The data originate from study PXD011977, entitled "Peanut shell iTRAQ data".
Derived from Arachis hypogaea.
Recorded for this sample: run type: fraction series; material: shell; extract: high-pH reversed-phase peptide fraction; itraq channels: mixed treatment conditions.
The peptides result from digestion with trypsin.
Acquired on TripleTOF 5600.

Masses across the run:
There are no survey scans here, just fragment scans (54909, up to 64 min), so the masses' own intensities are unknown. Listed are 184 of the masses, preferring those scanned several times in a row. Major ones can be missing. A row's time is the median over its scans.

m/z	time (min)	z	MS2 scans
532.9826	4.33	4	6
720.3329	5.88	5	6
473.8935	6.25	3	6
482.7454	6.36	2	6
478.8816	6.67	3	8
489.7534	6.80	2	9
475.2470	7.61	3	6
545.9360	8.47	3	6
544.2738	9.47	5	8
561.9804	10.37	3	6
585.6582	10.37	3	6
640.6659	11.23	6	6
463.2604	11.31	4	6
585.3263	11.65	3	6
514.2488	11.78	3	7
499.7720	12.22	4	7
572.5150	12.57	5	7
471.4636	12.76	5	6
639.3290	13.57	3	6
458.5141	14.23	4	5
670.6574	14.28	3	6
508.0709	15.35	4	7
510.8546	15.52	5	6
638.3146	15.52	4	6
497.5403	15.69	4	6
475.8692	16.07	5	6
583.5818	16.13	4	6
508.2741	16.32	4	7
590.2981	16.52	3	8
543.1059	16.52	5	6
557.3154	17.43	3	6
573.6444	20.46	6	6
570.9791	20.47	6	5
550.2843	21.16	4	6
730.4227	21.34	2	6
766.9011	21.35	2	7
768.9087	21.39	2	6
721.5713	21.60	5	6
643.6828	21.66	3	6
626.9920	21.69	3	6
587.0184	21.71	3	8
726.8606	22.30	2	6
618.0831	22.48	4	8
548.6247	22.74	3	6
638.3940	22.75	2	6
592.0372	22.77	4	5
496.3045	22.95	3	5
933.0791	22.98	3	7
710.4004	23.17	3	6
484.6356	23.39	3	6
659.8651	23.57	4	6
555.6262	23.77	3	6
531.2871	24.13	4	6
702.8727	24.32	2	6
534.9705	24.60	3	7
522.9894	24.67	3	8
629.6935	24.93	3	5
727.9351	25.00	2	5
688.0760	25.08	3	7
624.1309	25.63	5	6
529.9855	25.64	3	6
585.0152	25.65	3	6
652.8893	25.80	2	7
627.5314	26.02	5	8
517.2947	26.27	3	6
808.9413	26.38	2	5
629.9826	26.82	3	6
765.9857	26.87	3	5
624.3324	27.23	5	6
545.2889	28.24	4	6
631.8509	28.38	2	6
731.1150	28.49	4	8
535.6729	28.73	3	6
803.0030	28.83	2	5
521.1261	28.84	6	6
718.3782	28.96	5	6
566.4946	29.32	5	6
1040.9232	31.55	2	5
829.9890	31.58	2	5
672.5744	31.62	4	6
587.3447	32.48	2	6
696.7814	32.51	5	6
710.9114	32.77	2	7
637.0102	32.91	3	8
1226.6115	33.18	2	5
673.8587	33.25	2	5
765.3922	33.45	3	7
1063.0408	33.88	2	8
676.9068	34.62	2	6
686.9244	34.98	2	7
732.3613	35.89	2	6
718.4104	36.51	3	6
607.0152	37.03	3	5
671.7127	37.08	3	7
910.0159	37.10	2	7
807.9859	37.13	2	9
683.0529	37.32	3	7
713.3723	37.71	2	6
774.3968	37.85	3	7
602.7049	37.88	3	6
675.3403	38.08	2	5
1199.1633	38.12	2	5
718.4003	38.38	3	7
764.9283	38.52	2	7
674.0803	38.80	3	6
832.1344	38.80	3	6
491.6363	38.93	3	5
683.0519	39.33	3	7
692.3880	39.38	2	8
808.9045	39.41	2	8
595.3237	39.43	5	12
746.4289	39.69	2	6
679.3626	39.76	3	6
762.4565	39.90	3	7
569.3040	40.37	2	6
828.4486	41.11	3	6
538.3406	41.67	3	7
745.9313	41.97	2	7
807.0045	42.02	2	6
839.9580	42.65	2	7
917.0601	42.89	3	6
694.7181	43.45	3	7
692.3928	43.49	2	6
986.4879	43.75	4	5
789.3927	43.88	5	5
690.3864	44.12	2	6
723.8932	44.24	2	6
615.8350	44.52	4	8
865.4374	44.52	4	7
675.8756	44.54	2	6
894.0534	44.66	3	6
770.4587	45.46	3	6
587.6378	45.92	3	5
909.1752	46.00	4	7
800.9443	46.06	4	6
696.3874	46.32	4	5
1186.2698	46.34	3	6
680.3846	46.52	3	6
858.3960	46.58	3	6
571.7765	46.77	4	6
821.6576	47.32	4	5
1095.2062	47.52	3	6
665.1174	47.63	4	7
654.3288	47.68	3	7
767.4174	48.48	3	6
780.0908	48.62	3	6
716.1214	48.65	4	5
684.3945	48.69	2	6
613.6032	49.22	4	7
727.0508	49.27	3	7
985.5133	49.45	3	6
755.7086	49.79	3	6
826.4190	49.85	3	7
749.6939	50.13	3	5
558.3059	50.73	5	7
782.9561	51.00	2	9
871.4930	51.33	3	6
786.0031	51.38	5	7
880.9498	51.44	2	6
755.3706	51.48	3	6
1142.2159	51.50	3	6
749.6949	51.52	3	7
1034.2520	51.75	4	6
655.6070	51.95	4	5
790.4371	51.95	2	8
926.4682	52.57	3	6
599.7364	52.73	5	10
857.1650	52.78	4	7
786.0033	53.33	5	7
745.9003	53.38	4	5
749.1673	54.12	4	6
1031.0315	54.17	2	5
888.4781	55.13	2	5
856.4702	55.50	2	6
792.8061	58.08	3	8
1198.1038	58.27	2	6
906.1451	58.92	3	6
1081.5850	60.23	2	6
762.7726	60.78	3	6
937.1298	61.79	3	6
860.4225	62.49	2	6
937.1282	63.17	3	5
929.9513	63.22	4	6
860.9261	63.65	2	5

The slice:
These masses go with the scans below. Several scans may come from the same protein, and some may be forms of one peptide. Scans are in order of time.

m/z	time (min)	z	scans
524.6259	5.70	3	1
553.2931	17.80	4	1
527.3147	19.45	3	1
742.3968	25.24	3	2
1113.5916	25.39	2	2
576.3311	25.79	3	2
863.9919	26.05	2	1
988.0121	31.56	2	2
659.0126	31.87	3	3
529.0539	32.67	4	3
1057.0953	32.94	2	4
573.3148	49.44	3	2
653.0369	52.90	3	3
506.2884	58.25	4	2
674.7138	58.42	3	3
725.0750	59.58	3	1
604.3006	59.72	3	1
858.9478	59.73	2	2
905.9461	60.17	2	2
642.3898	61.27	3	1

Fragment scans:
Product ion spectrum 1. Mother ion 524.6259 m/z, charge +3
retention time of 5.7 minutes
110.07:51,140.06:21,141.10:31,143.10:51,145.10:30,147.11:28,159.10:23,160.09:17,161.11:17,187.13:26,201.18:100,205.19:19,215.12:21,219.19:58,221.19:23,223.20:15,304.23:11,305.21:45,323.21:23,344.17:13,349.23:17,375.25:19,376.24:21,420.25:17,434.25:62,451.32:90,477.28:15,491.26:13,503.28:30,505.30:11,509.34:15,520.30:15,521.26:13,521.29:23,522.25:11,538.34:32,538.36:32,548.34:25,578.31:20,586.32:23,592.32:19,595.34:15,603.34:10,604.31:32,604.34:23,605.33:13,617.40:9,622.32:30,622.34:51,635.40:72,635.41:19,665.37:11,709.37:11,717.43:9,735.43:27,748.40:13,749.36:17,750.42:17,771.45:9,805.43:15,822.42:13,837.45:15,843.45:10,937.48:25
Assigned peaks: y1 +K(itraq8) (451.32) | y2 +S (538.34) | y3 +P (635.40) | y4 +D (750.42) | y5 +S (837.45) | b1 +(itraq8)-E (434.25) | b2 +S (521.29) | b3 +T (622.34) | b4 +I (735.43) | b6 +SD (937.48) | y3-H2O (617.40) | b2-H2O (503.28)
First choice: (itraq8)-ESTISDPSK(itraq8)
Assignment confidence: confident, 99%
From: NmrA-like domain-containing protein (Ahy_A08g037518, A0A445BR63)

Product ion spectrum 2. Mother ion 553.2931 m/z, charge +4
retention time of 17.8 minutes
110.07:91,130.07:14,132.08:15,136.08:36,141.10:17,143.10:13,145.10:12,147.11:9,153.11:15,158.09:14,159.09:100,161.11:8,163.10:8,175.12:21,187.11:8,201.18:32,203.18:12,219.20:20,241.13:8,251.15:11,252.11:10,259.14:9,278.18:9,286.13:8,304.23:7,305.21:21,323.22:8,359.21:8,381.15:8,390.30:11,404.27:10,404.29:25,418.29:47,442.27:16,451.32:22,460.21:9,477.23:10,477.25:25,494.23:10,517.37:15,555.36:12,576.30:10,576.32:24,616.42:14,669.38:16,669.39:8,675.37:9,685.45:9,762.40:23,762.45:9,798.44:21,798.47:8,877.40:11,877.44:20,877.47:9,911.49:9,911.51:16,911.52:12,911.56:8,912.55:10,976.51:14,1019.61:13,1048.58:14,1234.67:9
Assigned peaks: y1 +R (175.12) | y4 +SNT (477.25) | y5 +V (576.30) | y6 +V (675.37) | y7 +S (762.40) | y8 +N(deam) (877.44) | y9 +V (976.51) | b1 +(itraq8)-I (418.29) | b2 +H (555.36) | b2^2 (278.18) | b3 +N (669.39) | b4 +E (798.44) | b5 +L (911.52) | b6 +H (1048.58) | b7 +W (1234.67) | y1-NH3 (158.09) | y2-NH3 (259.14) | y4-NH3 (460.21) | a1 (390.30) | internal SV (187.11) | internal LH (251.15) | internal HN (252.11) | internal HNE (381.15) | H immonium (110.07) | W immonium (159.09) | tag ion (305.21)
First choice: (itraq8)-IHNELHWVN(deam)SVVSNTR
Assignment confidence: confident, 98%
From: a variant or close relative of Protein SIEVE ELEMENT OCCLUSION B (Ahy_A09g043248, A0A445BHW9)

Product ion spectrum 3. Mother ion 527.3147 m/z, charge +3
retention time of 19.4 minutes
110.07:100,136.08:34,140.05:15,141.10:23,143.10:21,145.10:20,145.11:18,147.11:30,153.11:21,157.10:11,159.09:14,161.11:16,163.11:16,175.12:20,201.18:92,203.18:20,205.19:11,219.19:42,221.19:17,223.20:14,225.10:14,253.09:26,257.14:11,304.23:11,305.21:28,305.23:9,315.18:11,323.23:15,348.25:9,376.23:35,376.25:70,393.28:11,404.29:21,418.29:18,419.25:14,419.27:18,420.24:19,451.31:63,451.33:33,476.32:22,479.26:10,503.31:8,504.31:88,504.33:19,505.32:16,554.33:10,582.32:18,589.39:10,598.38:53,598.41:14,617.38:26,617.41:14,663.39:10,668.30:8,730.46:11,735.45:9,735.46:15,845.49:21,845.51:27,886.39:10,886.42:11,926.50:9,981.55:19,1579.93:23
Assigned peaks: y1 +K(itraq8) (451.31) | y2 +F (598.38) | y3 +H (735.45) | b1 +(itraq8)-A (376.25) | b2 +Q (504.31) | b4 +II (730.46) | b5 +D (845.51) | a1 (348.25) | a2 (476.32) | a3 (589.39) | precursor (1579.93) | internal IIDH (479.26) | H immonium (110.07)
First choice: (itraq8)-AQIIDHFK(itraq8)
Assignment confidence: tentative, 50%
Not ruled out: (itraq8)-AQLIDHFK(itraq8) - tentative, 50%
From: NmrA-like domain-containing protein (Ahy_A08g037518, A0A445BR63)

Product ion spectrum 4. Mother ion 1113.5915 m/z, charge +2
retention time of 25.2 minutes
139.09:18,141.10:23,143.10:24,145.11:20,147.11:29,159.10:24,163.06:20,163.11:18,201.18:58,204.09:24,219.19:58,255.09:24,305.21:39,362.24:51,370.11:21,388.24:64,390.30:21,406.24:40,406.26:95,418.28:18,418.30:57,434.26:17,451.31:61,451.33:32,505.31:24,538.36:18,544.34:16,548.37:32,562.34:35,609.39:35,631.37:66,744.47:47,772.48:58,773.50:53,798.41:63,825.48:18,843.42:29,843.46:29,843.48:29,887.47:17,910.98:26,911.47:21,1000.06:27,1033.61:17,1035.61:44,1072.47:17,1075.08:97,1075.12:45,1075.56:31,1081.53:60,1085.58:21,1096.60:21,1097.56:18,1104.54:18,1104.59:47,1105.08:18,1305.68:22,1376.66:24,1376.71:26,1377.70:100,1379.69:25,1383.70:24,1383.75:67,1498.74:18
Assigned peaks: y4 (825.48) | y6 +PL (1035.61) | y9 +FNS (1383.75) | y11^2 +PN(deam) (798.41) | y13^2 +PQ (910.98) | b1 +(itraq8)-T (406.26) | b3 +PQ (631.37) | b5 +PN(deam) (843.46) | b10-H2O (1383.70) | precursor-H2O^2 (1104.59) | precursor-NH3^2 (1105.08)
First choice: (itraq8)-TPQPN(deam)FNSPLC(cam)TLK(itraq8)
Assignment confidence: doubtful, 30%
Not ruled out: none of these - leaning, 70%
From: Protein SIEVE ELEMENT OCCLUSION B (Ahy_A09g043248, A0A445BHW9), if the peptide is right

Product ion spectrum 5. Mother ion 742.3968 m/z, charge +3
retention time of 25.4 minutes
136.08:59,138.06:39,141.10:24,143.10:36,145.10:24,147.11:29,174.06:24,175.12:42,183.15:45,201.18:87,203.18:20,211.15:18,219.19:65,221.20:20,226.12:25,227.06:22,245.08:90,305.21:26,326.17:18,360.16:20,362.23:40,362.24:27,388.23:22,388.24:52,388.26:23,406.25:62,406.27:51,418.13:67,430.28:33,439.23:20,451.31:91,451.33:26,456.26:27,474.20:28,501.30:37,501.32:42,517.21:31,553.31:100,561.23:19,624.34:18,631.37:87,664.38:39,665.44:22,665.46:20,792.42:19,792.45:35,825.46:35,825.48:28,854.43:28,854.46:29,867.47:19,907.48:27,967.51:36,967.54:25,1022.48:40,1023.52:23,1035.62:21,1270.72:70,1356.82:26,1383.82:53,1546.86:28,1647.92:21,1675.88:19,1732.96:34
Assigned peaks: y1 +K(itraq8) (451.31) | y3 +TL (665.44) | y4 +C(cam) (825.48) | y6 +PL (1035.62) | b1 +(itraq8)-T (406.25) | b3 +PQ (631.37) | y7-NH3^2 (553.31) | tag ion (305.21)
First choice: (itraq8)-TPQPNFNSPLC(cam)TLK(itraq8)
Assignment confidence: fairly confident, 90%
From: Protein SIEVE ELEMENT OCCLUSION B (Ahy_A09g043248, A0A445BHW9)

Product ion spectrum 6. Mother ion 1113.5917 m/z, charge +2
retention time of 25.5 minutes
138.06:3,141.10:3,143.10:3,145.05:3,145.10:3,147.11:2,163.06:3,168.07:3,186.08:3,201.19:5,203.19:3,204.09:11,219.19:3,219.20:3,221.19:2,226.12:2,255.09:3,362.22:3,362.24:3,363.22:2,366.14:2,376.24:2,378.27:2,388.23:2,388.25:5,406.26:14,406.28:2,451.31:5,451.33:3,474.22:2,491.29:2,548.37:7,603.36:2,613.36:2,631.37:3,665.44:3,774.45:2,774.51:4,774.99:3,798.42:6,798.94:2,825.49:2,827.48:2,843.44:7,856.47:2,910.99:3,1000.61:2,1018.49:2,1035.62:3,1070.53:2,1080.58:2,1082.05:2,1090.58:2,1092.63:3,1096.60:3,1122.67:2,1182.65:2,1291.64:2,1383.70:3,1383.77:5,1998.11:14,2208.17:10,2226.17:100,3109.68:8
Against scan 5, this peptide measures about 1.00 Da heavier. Recurring here: that scan's b1, b3, y1, y3, y4 and y6.
Assigned peaks: y1 +K(itraq8) (451.31) | y3 +TL (665.44) | y4 +C(cam) (825.49) | y6 +PL (1035.62) | y9 +FNS (1383.77) | y11^2 +PN(deam) (798.42) | y13^2 +PQ (910.99) | b1 +(itraq8)-T (406.26) | b3 +PQ (631.37) | b5 +PN(deam) (843.44) | b3-H2O (613.36) | b10-H2O (1383.70) | a1 (378.27) | a3 (603.36)
First choice: (itraq8)-TPQPN(deam)FNSPLC(cam)TLK(itraq8)
Assignment confidence: confident, 98%
From: Protein SIEVE ELEMENT OCCLUSION B (Ahy_A09g043248, A0A445BHW9)

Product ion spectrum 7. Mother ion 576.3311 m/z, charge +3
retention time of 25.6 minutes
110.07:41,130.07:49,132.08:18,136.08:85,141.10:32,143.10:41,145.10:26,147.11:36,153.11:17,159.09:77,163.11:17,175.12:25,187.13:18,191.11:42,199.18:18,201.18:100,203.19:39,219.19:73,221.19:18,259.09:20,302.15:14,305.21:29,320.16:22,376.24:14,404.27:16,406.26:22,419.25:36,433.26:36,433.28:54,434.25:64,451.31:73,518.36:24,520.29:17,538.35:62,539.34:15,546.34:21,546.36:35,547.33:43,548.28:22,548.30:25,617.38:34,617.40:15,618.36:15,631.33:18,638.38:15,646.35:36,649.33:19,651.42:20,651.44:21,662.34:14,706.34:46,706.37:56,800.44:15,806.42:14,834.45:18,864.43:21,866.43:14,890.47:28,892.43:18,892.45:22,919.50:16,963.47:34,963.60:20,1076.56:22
Assigned peaks: y1 +K(itraq8) (451.31) | y2 +S (538.35) | y3 +L (651.44) | b1 +(itraq8)-N (419.25) | b2 +E (548.30) | b4 +TG (706.37) | b5 +W (892.45) | b6 +A (963.47) | b7 +L (1076.56) | b3-H2O (631.33) | W immonium (159.09)
First choice: (itraq8)-NETGWALLSK(itraq8)
Assignment confidence: confident, 99%
From: Protein SIEVE ELEMENT OCCLUSION B (Ahy_A09g043248, A0A445BHW9)

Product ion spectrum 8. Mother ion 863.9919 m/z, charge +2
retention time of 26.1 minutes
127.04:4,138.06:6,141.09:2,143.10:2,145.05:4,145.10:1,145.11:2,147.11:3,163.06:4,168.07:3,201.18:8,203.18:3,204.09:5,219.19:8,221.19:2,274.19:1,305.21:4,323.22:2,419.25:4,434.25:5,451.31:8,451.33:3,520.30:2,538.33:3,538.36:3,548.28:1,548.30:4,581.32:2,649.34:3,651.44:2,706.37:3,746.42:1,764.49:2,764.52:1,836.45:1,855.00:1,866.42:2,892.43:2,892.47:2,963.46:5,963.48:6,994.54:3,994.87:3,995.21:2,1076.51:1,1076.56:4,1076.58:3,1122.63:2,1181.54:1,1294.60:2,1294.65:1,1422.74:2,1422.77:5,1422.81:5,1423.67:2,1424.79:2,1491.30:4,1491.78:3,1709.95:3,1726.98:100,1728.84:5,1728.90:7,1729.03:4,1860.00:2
The same neutral mass as scan 7, at another charge and at about the same time. Recurring here: scan 7's b2, b4, b5, b6, b7, y1, y2 and y3.
Assigned peaks: y1 +K(itraq8) (451.31) | y2 +S (538.36) | y3 +L (651.44) | y4 +L (764.52) | b1 +(itraq8)-N (419.25) | b2 +E (548.30) | b3 +T (649.34) | b4 +G (706.37) | b5 +W (892.43) | b6 +A (963.48) | b7 +L (1076.56) | a2 (520.30) | precursor-H2O^2 (855.00) | precursor (1726.98) | tag ion (305.21)
First choice: (itraq8)-NETGWALLSK(itraq8)
Assignment confidence: fairly confident, 90%
From: Protein SIEVE ELEMENT OCCLUSION B (Ahy_A09g043248, A0A445BHW9)

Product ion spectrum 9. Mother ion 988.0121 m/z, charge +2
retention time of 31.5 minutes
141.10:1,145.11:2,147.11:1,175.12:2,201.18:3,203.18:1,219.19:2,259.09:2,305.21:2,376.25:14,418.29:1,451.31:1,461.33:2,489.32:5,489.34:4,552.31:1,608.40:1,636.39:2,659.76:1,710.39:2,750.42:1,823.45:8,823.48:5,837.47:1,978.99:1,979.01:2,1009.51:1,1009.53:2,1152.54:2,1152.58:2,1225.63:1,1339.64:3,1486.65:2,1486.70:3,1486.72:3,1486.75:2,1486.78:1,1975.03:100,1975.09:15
Assigned peaks: y1 +R (175.12) | y4 +YTI (552.31) | y6 +GT (710.39) | y7 +I (823.48) | y9 +AD (1009.53) | y12 +NSE (1339.64) | y13 +F (1486.72) | b1 +(itraq8)-A (376.25) | b2 +I (489.34) | b3 +F (636.39) | b5 +NS (837.47) | b8 +EAD (1152.58) | a2 (461.33) | a3 (608.40) | precursor-H2O^2 (979.01)
First choice: (itraq8)-AIFNSEADIGTYTIR
Assignment confidence: confident, 99%
From: a variant or close relative of NmrA-like domain-containing protein (Ahy_A08g037518, A0A445BR63)

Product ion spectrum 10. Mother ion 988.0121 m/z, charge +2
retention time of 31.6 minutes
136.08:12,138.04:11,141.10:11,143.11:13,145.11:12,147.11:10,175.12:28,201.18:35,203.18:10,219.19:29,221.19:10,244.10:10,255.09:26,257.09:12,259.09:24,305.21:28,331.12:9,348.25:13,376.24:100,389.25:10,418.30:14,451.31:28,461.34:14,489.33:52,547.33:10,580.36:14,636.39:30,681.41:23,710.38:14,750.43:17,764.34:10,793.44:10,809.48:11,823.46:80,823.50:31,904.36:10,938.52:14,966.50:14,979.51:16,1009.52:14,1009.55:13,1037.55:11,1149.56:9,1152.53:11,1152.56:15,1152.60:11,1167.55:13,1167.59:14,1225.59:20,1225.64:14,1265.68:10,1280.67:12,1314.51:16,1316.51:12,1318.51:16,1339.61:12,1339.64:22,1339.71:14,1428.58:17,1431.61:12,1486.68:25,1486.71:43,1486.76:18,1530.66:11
The same precursor as scan 9 and at about the same time. Shared peaks include scan 9's b2, b3, b8, y1, y6, y9, y12 and y13.
Assigned peaks: y1 +R (175.12) | y3 +TI (389.25) | y6 +GTY (710.38) | y7 +I (823.46) | y9 +AD (1009.52) | y11 +SE (1225.59) | y12 +N (1339.64) | y13 +F (1486.71) | b1 +(itraq8)-A (376.24) | b2 +I (489.33) | b3 +F (636.39) | b4 +N (750.43) | b6 +SE (966.50) | b7 +A (1037.55) | b8 +D (1152.60) | b9 +I (1265.68) | a1 (348.25) | a2 (461.34) | a6 (938.52) | a7 (1009.55) | precursor-NH3^2 (979.51) | Y immonium (136.08) | tag ion (305.21)
First choice: (itraq8)-AIFNSEADIGTYTIR
Assignment confidence: confident, 99%
From: a variant or close relative of NmrA-like domain-containing protein (Ahy_A08g037518, A0A445BR63)

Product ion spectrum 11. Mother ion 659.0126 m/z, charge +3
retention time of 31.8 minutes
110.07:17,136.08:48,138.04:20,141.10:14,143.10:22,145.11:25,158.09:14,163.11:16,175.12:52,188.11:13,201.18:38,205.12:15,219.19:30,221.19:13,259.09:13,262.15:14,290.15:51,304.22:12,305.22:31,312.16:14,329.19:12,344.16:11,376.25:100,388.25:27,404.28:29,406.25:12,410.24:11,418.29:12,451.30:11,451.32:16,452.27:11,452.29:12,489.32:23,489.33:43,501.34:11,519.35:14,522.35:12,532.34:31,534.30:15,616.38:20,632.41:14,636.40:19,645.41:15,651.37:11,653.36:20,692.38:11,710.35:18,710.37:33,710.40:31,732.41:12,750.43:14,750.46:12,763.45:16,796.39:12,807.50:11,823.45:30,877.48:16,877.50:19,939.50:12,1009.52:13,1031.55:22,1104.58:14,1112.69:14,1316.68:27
Same neutral mass as scan 9, in a different charge state and at about the same time. The peaks in common include that scan's b1, b2, b3, y1, y6 and y9.
Assigned peaks: y1 +R (175.12) | y5 (653.36) | y6 +G (710.37) | y7 +I (823.45) | y9 +AD (1009.52) | b1 +(itraq8)-A (376.25) | b2 +I (489.33) | b3 +F (636.40) | b4 +N (750.43) | y1-NH3 (158.09) | y4-H2O (534.30) | y6-H2O (692.38) | Y immonium (136.08)
First choice: (itraq8)-AIFNSEADIGTYTIR
Assignment confidence: confident, 99%
From: a variant or close relative of NmrA-like domain-containing protein (Ahy_A08g037518, A0A445BR63)

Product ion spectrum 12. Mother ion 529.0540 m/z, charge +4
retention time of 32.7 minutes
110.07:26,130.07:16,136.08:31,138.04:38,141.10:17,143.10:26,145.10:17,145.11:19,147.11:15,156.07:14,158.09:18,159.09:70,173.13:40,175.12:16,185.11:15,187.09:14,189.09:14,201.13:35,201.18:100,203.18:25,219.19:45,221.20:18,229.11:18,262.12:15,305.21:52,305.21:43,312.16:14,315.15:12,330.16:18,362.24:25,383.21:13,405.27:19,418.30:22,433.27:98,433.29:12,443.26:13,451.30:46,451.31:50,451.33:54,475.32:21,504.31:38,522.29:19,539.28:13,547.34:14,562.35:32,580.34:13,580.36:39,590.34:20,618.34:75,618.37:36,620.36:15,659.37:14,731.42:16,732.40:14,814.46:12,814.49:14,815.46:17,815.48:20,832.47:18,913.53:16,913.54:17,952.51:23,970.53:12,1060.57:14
Assigned peaks: y1 +K(itraq8) (451.31) | y2 +E (580.36) | b1 +(itraq8)-Q (433.27) | b2 +A (504.31) | b3 +N (618.34) | b4 +I (731.42) | b5 +T (832.47) | b7 +VE (1060.57) | y2-H2O (562.35) | b5-H2O (814.46) | b5-NH3 (815.46) | b6-H2O (913.54) | a1 (405.27) | a3 (590.34) | internal TVE (330.16) | tag ion (305.21)
First choice: (itraq8)-QANITVELFNVEK(itraq8)
Assignment confidence: confident, 99%
From: Protein SIEVE ELEMENT OCCLUSION B (Ahy_A09g043248, A0A445BHW9)

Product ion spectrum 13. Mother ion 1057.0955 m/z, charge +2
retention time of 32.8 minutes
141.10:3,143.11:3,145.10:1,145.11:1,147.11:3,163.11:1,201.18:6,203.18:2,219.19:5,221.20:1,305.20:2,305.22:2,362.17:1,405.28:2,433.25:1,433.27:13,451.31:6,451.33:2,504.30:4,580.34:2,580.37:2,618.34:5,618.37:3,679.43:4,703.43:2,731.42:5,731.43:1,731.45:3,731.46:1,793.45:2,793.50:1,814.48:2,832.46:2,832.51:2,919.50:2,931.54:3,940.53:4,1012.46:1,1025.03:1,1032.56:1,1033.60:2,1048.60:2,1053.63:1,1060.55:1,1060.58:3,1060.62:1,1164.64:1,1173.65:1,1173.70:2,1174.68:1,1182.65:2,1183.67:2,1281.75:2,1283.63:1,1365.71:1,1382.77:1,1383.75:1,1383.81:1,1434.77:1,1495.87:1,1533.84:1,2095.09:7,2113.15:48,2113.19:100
The same neutral mass as scan 12, at another charge and at about the same time. Shared peaks include scan 12's b1, b2, b3, b4, b7, y1 and y2.
Assigned peaks: y1 +K(itraq8) (451.31) | y2 +E (580.37) | y3 +V (679.43) | y4 +N (793.45) | y5 +F (940.53) | y6 +L (1053.63) | y7 +E (1182.65) | y8 +V (1281.75) | y9 +T (1382.77) | y10 +I (1495.87) | b1 +(itraq8)-Q (433.27) | b2 +A (504.30) | b3 +N (618.34) | b4 +I (731.43) | b6 +TV (931.54) | b7 +E (1060.58) | b8 +L (1173.65) | b10 +FN (1434.77) | b11 +V (1533.84) | y7-H2O (1164.64) | y12-NH3^2 (832.46) | b5-H2O (814.48) | a1 (405.28) | a4 (703.43) | precursor-NH3^2 (1048.60) | precursor (2113.19)
First choice: (itraq8)-QANITVELFNVEK(itraq8)
Assignment confidence: confident, 99%
From: Protein SIEVE ELEMENT OCCLUSION B (Ahy_A09g043248, A0A445BHW9)

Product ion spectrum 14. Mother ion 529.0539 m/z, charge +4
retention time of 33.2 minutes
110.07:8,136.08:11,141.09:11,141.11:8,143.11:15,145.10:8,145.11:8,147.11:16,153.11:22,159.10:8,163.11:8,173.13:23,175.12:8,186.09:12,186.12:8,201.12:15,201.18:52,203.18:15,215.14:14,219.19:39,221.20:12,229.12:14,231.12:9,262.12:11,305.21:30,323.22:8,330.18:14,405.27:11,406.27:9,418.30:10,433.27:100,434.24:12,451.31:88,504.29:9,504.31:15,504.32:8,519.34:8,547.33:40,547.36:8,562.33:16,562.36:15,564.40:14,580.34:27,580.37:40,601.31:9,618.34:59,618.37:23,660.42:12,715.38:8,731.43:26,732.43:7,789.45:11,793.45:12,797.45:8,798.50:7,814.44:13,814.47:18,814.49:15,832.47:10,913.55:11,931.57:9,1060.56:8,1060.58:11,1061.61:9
Same precursor as scan 12. Recurring here: scan 12's b1, b2, b3, b4, b5, b7, y1 and y2.
Assigned peaks: y1 +K(itraq8) (451.31) | y2 +E (580.37) | y4 +NV (793.45) | b1 +(itraq8)-Q (433.27) | b2 +A (504.31) | b3 +N (618.34) | b4 +I (731.43) | b5 +T (832.47) | b6 +V (931.57) | b7 +E (1060.58) | y2-H2O (562.36) | b3-NH3 (601.31) | b5-H2O (814.47) | b6-H2O (913.55) | a1 (405.27) | tag ion (305.21)
First choice: (itraq8)-QANITVELFNVEK(itraq8)
Assignment confidence: confident, 99%
From: Protein SIEVE ELEMENT OCCLUSION B (Ahy_A09g043248, A0A445BHW9)

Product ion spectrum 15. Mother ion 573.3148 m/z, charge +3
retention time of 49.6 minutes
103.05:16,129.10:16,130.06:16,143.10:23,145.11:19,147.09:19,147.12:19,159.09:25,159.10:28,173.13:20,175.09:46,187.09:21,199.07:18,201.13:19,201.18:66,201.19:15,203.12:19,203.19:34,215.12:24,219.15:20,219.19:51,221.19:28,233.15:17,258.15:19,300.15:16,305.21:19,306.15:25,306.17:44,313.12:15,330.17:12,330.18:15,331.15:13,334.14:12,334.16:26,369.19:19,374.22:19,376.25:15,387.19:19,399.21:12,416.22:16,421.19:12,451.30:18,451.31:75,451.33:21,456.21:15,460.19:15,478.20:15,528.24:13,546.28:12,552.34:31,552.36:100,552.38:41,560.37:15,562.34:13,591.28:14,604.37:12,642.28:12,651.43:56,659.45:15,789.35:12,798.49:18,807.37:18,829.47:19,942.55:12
Assigned peaks: y1 +K(itraq8) (451.31) | y2 +T (552.36) | y3 +V (651.43) | y4 +F (798.49) | b2 +FW (334.16) | b3 +S (421.19) | b4 +G (478.20) | b5 +I (591.28) | b7 +ES (807.37) | b4-H2O (460.19) | b7-H2O (789.35) | a2 (306.15) | internal GIE (300.15) | W immonium (159.09) | tag ion (305.21)
First choice: FWSGIESLFVTK(itraq8)
Assignment confidence: confident, 99%
From: Protein SIEVE ELEMENT OCCLUSION B (Ahy_A09g043248, A0A445BHW9)

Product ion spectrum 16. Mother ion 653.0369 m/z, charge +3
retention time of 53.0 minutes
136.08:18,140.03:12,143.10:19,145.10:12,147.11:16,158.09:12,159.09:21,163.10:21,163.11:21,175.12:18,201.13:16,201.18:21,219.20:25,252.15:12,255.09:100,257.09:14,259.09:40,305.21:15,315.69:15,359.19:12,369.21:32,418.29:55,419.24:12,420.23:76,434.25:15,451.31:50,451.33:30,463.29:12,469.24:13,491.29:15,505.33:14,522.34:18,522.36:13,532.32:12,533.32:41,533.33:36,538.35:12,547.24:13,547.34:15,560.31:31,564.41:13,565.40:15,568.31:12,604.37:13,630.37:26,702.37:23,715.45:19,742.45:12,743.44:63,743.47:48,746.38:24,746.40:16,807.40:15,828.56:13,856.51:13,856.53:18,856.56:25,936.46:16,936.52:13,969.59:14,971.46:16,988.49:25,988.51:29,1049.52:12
Assigned peaks: y1 +R (175.12) | y5 (560.31) | y6 +W (746.40) | y8 +NQ (988.49) | b1 +(itraq8)-D (420.23) | b2 +L (533.32) | b3 +P (630.37) | b4 +L (743.47) | b5 +L (856.53) | y1-NH3 (158.09) | y8-NH3 (971.46) | a2 (505.33) | W immonium (159.09) | tag ion (305.21)
First choice: (itraq8)-DLPLLINQWANVTR
Assignment confidence: confident, 99%
From: proline--tRNA ligase (Ahy_B07g086985, A0A444YAZ4)

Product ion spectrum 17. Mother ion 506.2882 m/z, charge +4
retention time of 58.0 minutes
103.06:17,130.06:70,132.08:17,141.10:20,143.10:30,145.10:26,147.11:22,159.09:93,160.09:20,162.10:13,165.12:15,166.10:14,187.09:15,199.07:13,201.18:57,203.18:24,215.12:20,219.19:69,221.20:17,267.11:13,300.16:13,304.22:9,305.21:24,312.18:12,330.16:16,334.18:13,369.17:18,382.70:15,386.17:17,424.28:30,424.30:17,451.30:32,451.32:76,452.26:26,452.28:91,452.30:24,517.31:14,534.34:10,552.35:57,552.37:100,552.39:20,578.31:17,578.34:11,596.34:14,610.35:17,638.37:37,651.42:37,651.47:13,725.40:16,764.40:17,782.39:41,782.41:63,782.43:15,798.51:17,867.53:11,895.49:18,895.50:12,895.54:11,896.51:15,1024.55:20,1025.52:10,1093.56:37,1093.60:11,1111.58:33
Compared with scan 15, the neutral mass is about 304.20 Da heavier. The peaks in common include that scan's y1 and y2. Moved by the same mass: scan 15's b2 to 638.37, b3 to 725.40, b4 to 782.41, b5 to 895.50, b7 to 1111.58.
Assigned peaks: y1 +K(itraq8) (451.32) | y2 +T (552.37) | y4 +FV (798.51) | b1 +(itraq8)-F (452.28) | b2 +W (638.37) | b3 +S (725.40) | b4 +G (782.41) | b5 +I (895.50) | b6 +E (1024.55) | b7 +S (1111.58) | b4-H2O (764.40) | b7-H2O (1093.56) | a1 (424.28) | W immonium (159.09) | tag ion (305.21) | W immonium M+1 (160.09)
First choice: (itraq8)-FWSGIESLFVTK(itraq8)
Assignment confidence: confident, 99%
From: Protein SIEVE ELEMENT OCCLUSION B (Ahy_A09g043248, A0A445BHW9)

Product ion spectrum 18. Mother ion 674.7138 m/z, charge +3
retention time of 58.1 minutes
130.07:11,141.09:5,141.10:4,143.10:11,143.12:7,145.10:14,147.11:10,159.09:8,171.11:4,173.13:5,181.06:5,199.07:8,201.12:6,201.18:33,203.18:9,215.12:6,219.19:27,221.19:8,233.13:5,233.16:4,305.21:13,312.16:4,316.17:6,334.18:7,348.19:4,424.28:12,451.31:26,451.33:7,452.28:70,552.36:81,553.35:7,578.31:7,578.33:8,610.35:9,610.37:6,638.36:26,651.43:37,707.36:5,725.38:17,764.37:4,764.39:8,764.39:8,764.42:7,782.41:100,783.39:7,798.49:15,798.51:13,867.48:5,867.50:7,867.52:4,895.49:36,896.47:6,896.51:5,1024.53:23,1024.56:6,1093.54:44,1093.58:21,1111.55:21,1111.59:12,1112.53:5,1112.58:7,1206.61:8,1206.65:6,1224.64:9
Same neutral mass as scan 17, at another charge and at about the same time. Shared peaks include scan 17's b1, b2, b4, b5, y1, y2 and y4.
Assigned peaks: y1 +K(itraq8) (451.31) | y2 +T (552.36) | y3 +V (651.43) | y4 +F (798.51) | b1 +(itraq8)-F (452.28) | b2 +W (638.36) | b3 +S (725.38) | b4 +G (782.41) | b5 +I (895.49) | b6 +E (1024.53) | b7 +S (1111.55) | b8 +L (1224.64) | b3-H2O (707.36) | b4-H2O (764.39) | b7-H2O (1093.54) | b8-H2O (1206.65) | a1 (424.28) | a2 (610.35) | a5 (867.50) | internal GI-CO (143.12) | internal GI (171.11) | internal SL (201.12) | internal SLF (348.19) | W immonium (159.09) | tag ion (305.21)
First choice: (itraq8)-FWSGIESLFVTK(itraq8)
Assignment confidence: confident, 99%
From: Protein SIEVE ELEMENT OCCLUSION B (Ahy_A09g043248, A0A445BHW9)

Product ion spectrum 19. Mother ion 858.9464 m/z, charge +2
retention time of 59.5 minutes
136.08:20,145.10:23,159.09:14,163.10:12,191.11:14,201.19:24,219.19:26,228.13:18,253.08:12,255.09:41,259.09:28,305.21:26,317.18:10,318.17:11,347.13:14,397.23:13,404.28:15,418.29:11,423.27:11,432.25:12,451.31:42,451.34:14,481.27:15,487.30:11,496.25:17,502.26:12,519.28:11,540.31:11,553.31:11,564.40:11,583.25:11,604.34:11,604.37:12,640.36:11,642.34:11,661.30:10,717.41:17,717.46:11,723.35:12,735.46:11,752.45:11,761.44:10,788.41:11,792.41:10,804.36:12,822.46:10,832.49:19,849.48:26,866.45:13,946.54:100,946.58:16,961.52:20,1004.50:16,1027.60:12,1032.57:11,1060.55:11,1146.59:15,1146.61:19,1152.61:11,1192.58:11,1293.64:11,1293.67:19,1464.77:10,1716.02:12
Assigned peaks: no assignments
First choice: unassigned

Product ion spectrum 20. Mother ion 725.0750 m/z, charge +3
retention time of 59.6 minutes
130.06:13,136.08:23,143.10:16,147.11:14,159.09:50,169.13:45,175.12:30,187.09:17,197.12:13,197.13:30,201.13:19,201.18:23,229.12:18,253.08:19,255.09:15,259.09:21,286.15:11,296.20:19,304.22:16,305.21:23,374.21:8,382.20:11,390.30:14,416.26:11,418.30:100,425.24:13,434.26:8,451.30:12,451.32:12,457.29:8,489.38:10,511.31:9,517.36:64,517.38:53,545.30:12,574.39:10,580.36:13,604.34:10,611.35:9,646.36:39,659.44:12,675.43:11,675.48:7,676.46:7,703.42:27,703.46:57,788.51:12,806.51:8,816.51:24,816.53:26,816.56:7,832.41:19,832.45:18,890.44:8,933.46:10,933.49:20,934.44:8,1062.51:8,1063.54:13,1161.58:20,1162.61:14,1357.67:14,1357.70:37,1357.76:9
Assigned peaks: y1 +R (175.12) | y3 +QL (416.26) | y4 +E (545.30) | y5 +T (646.36) | y7 +TW (933.49) | y8 +E (1062.51) | y9 +V (1161.58) | y11 +PV (1357.70) | b1 +(itraq8)-I (418.30) | b2 +V (517.36) | b3 +W (703.46) | b4 +I (816.53) | a1 (390.30) | a2 (489.38) | internal PVV (296.20) | internal PVVE (425.24) | W immonium (159.09) | tag ion (305.21)
First choice: (itraq8)-IVWIPVVETWTEQLR
Assignment confidence: confident, 99%
From: a variant or close relative of Protein SIEVE ELEMENT OCCLUSION B (Ahy_A09g043248, A0A445BHW9)

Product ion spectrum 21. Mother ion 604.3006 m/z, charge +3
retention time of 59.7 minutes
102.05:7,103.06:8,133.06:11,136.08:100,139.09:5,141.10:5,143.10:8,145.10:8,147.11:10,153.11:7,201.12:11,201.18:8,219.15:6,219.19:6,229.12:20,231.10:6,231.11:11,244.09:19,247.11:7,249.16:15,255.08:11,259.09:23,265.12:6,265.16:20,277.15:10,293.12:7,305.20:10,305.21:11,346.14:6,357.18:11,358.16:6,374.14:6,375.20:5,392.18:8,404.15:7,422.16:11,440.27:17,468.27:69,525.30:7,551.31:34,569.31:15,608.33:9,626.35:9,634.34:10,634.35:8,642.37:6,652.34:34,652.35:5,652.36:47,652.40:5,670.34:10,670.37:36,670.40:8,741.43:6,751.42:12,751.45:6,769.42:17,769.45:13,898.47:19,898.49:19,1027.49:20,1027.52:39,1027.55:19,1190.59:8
Assigned peaks: y2 +FV (265.16) | b1 +(itraq8)-Y (468.27) | b2 +T (569.31) | b3 +T (670.37) | b4 +V (769.45) | b5 +E (898.49) | b6 +E (1027.52) | b7 +Y (1190.59) | y3-H2O (375.20) | b2-H2O (551.31) | b3-H2O (652.36) | b4-H2O (751.42) | a1 (440.27) | a3 (642.37) | internal TV (201.12) | internal VE (229.12) | internal EE-CO (231.10) | internal DQ (244.09) | internal YL-CO (249.16) | internal EE (259.09) | internal YL (277.15) | internal LDQ (357.18) | internal YLD (392.18) | E immonium (102.05) | Y immonium (136.08) | tag ion (305.21)
First choice: (itraq8)-YTTVEEYLDQFV
Assignment confidence: confident, 99%
From: NmrA-like domain-containing protein (Ahy_A08g037518, A0A445BR63)

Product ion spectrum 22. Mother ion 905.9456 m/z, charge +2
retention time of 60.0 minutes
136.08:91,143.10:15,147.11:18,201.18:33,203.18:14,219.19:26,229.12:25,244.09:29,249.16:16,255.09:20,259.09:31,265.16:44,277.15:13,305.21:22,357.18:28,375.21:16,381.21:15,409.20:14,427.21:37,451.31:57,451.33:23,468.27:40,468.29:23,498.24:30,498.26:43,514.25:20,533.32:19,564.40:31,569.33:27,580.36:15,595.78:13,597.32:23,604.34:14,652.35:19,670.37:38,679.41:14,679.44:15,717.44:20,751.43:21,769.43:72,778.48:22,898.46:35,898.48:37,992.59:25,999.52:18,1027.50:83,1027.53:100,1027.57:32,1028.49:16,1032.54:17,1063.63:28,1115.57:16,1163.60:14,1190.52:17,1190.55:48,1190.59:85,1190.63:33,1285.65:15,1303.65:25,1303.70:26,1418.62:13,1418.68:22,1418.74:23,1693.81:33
Same neutral mass as scan 21, in a different charge state and at about the same time. Shared peaks include scan 21's b1, b3, b4, b5, b6, b7 and y2.
Assigned peaks: y2 +FV (265.16) | b1 +(itraq8)-Y (468.27) | b2 +T (569.33) | b3 +T (670.37) | b4 +V (769.43) | b5 +E (898.48) | b6 +E (1027.53) | b7 +Y (1190.59) | b8 +L (1303.65) | b9 +D (1418.68) | b11 +QF (1693.81) | b4-H2O (751.43) | b8-H2O (1285.65) | internal LDQ (357.18) | Y immonium (136.08) | tag ion (305.21)
First choice: (itraq8)-YTTVEEYLDQFV
Assignment confidence: confident, 99%
From: NmrA-like domain-containing protein (Ahy_A08g037518, A0A445BR63)

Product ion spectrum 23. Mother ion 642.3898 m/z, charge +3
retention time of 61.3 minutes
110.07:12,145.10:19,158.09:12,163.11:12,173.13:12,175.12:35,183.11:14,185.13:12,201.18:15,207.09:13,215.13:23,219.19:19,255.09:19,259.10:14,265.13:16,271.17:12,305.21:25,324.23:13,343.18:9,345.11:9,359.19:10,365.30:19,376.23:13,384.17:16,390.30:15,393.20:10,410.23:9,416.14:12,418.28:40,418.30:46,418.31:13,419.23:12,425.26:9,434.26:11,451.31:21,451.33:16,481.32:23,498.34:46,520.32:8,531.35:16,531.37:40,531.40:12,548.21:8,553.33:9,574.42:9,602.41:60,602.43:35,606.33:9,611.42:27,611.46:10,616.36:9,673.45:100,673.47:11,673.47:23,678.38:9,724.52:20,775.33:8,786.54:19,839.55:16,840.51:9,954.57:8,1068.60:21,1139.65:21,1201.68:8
Assigned peaks: y1 +R (175.12) | y4 +PIL (498.34) | y5 +L (611.42) | y7 +DI (839.55) | y8 +D (954.57) | y9 +N (1068.60) | y10 +A (1139.65) | b1 +(itraq8)-L (418.30) | b2 +L (531.37) | b3 +A (602.41) | b4 +A (673.45) | b5 +I (786.54) | b9 (1201.68) | y2-NH3 (271.17) | y4-NH3 (481.32) | a1 (390.30) | a3 (574.42) | internal ILP (324.23) | internal NDD (345.11) | tag ion (305.21)
First choice: (itraq8)-LLAAIANDDILPILR
Assignment confidence: confident, 99%
From: Cation chloride cotransporter (Ahy_A03g013535, A0A445DVW6)

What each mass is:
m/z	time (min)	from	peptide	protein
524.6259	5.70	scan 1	(itraq8)-ESTISDPSK(itraq8)	NmrA-like domain-containing protein (A0A445BR63)
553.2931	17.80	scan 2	(itraq8)-IHNELHWVN(deam)SVVSNTR	a variant or close relative of Protein SIEVE ELEMENT OCCLUSION B (A0A445BHW9)
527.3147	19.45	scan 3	(itraq8)-AQIIDHFK(itraq8) (I or L uncertain)	NmrA-like domain-containing protein (A0A445BR63)
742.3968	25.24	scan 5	(itraq8)-TPQPNFNSPLC(cam)TLK(itraq8)	Protein SIEVE ELEMENT OCCLUSION B (A0A445BHW9)
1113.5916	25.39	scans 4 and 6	(itraq8)-TPQPN(deam)FNSPLC(cam)TLK(itraq8)	Protein SIEVE ELEMENT OCCLUSION B (A0A445BHW9)
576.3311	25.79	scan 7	(itraq8)-NETGWALLSK(itraq8)	Protein SIEVE ELEMENT OCCLUSION B (A0A445BHW9)
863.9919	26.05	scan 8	(itraq8)-NETGWALLSK(itraq8)	Protein SIEVE ELEMENT OCCLUSION B (A0A445BHW9)
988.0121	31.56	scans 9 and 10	(itraq8)-AIFNSEADIGTYTIR	a variant or close relative of NmrA-like domain-containing protein (A0A445BR63)
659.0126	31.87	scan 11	(itraq8)-AIFNSEADIGTYTIR	a variant or close relative of NmrA-like domain-containing protein (A0A445BR63)
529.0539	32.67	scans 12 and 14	(itraq8)-QANITVELFNVEK(itraq8)	Protein SIEVE ELEMENT OCCLUSION B (A0A445BHW9)
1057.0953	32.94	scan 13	(itraq8)-QANITVELFNVEK(itraq8)	Protein SIEVE ELEMENT OCCLUSION B (A0A445BHW9)
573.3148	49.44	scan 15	FWSGIESLFVTK(itraq8)	Protein SIEVE ELEMENT OCCLUSION B (A0A445BHW9)
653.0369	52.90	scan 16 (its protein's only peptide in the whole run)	(itraq8)-DLPLLINQWANVTR	proline--tRNA ligase (A0A444YAZ4) (rests on one peptide)
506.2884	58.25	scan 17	(itraq8)-FWSGIESLFVTK(itraq8)	Protein SIEVE ELEMENT OCCLUSION B (A0A445BHW9)
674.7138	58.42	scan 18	(itraq8)-FWSGIESLFVTK(itraq8)	Protein SIEVE ELEMENT OCCLUSION B (A0A445BHW9)
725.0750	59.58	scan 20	(itraq8)-IVWIPVVETWTEQLR	a variant or close relative of Protein SIEVE ELEMENT OCCLUSION B (A0A445BHW9)
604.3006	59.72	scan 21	(itraq8)-YTTVEEYLDQFV	NmrA-like domain-containing protein (A0A445BR63)
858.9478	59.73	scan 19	unassigned	-
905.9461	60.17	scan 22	(itraq8)-YTTVEEYLDQFV	NmrA-like domain-containing protein (A0A445BR63)
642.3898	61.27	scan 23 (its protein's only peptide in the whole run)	(itraq8)-LLAAIANDDILPILR	Cation chloride cotransporter (A0A445DVW6) (rests on one peptide)

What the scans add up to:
- Scans 1, 3, 9, 10, 11, 21 and 22: 4 peptides of NmrA-like domain-containing protein (Ahy_A08g037518, A0A445BR63) or of its close relatives.
- Scans 2, 5, 6, 7, 8, 12, 13, 14, 15, 17, 18 and 20: 6 peptides of Protein SIEVE ELEMENT OCCLUSION B (Ahy_A09g043248, A0A445BHW9) or of its close relatives. Scan 4 may belong here too.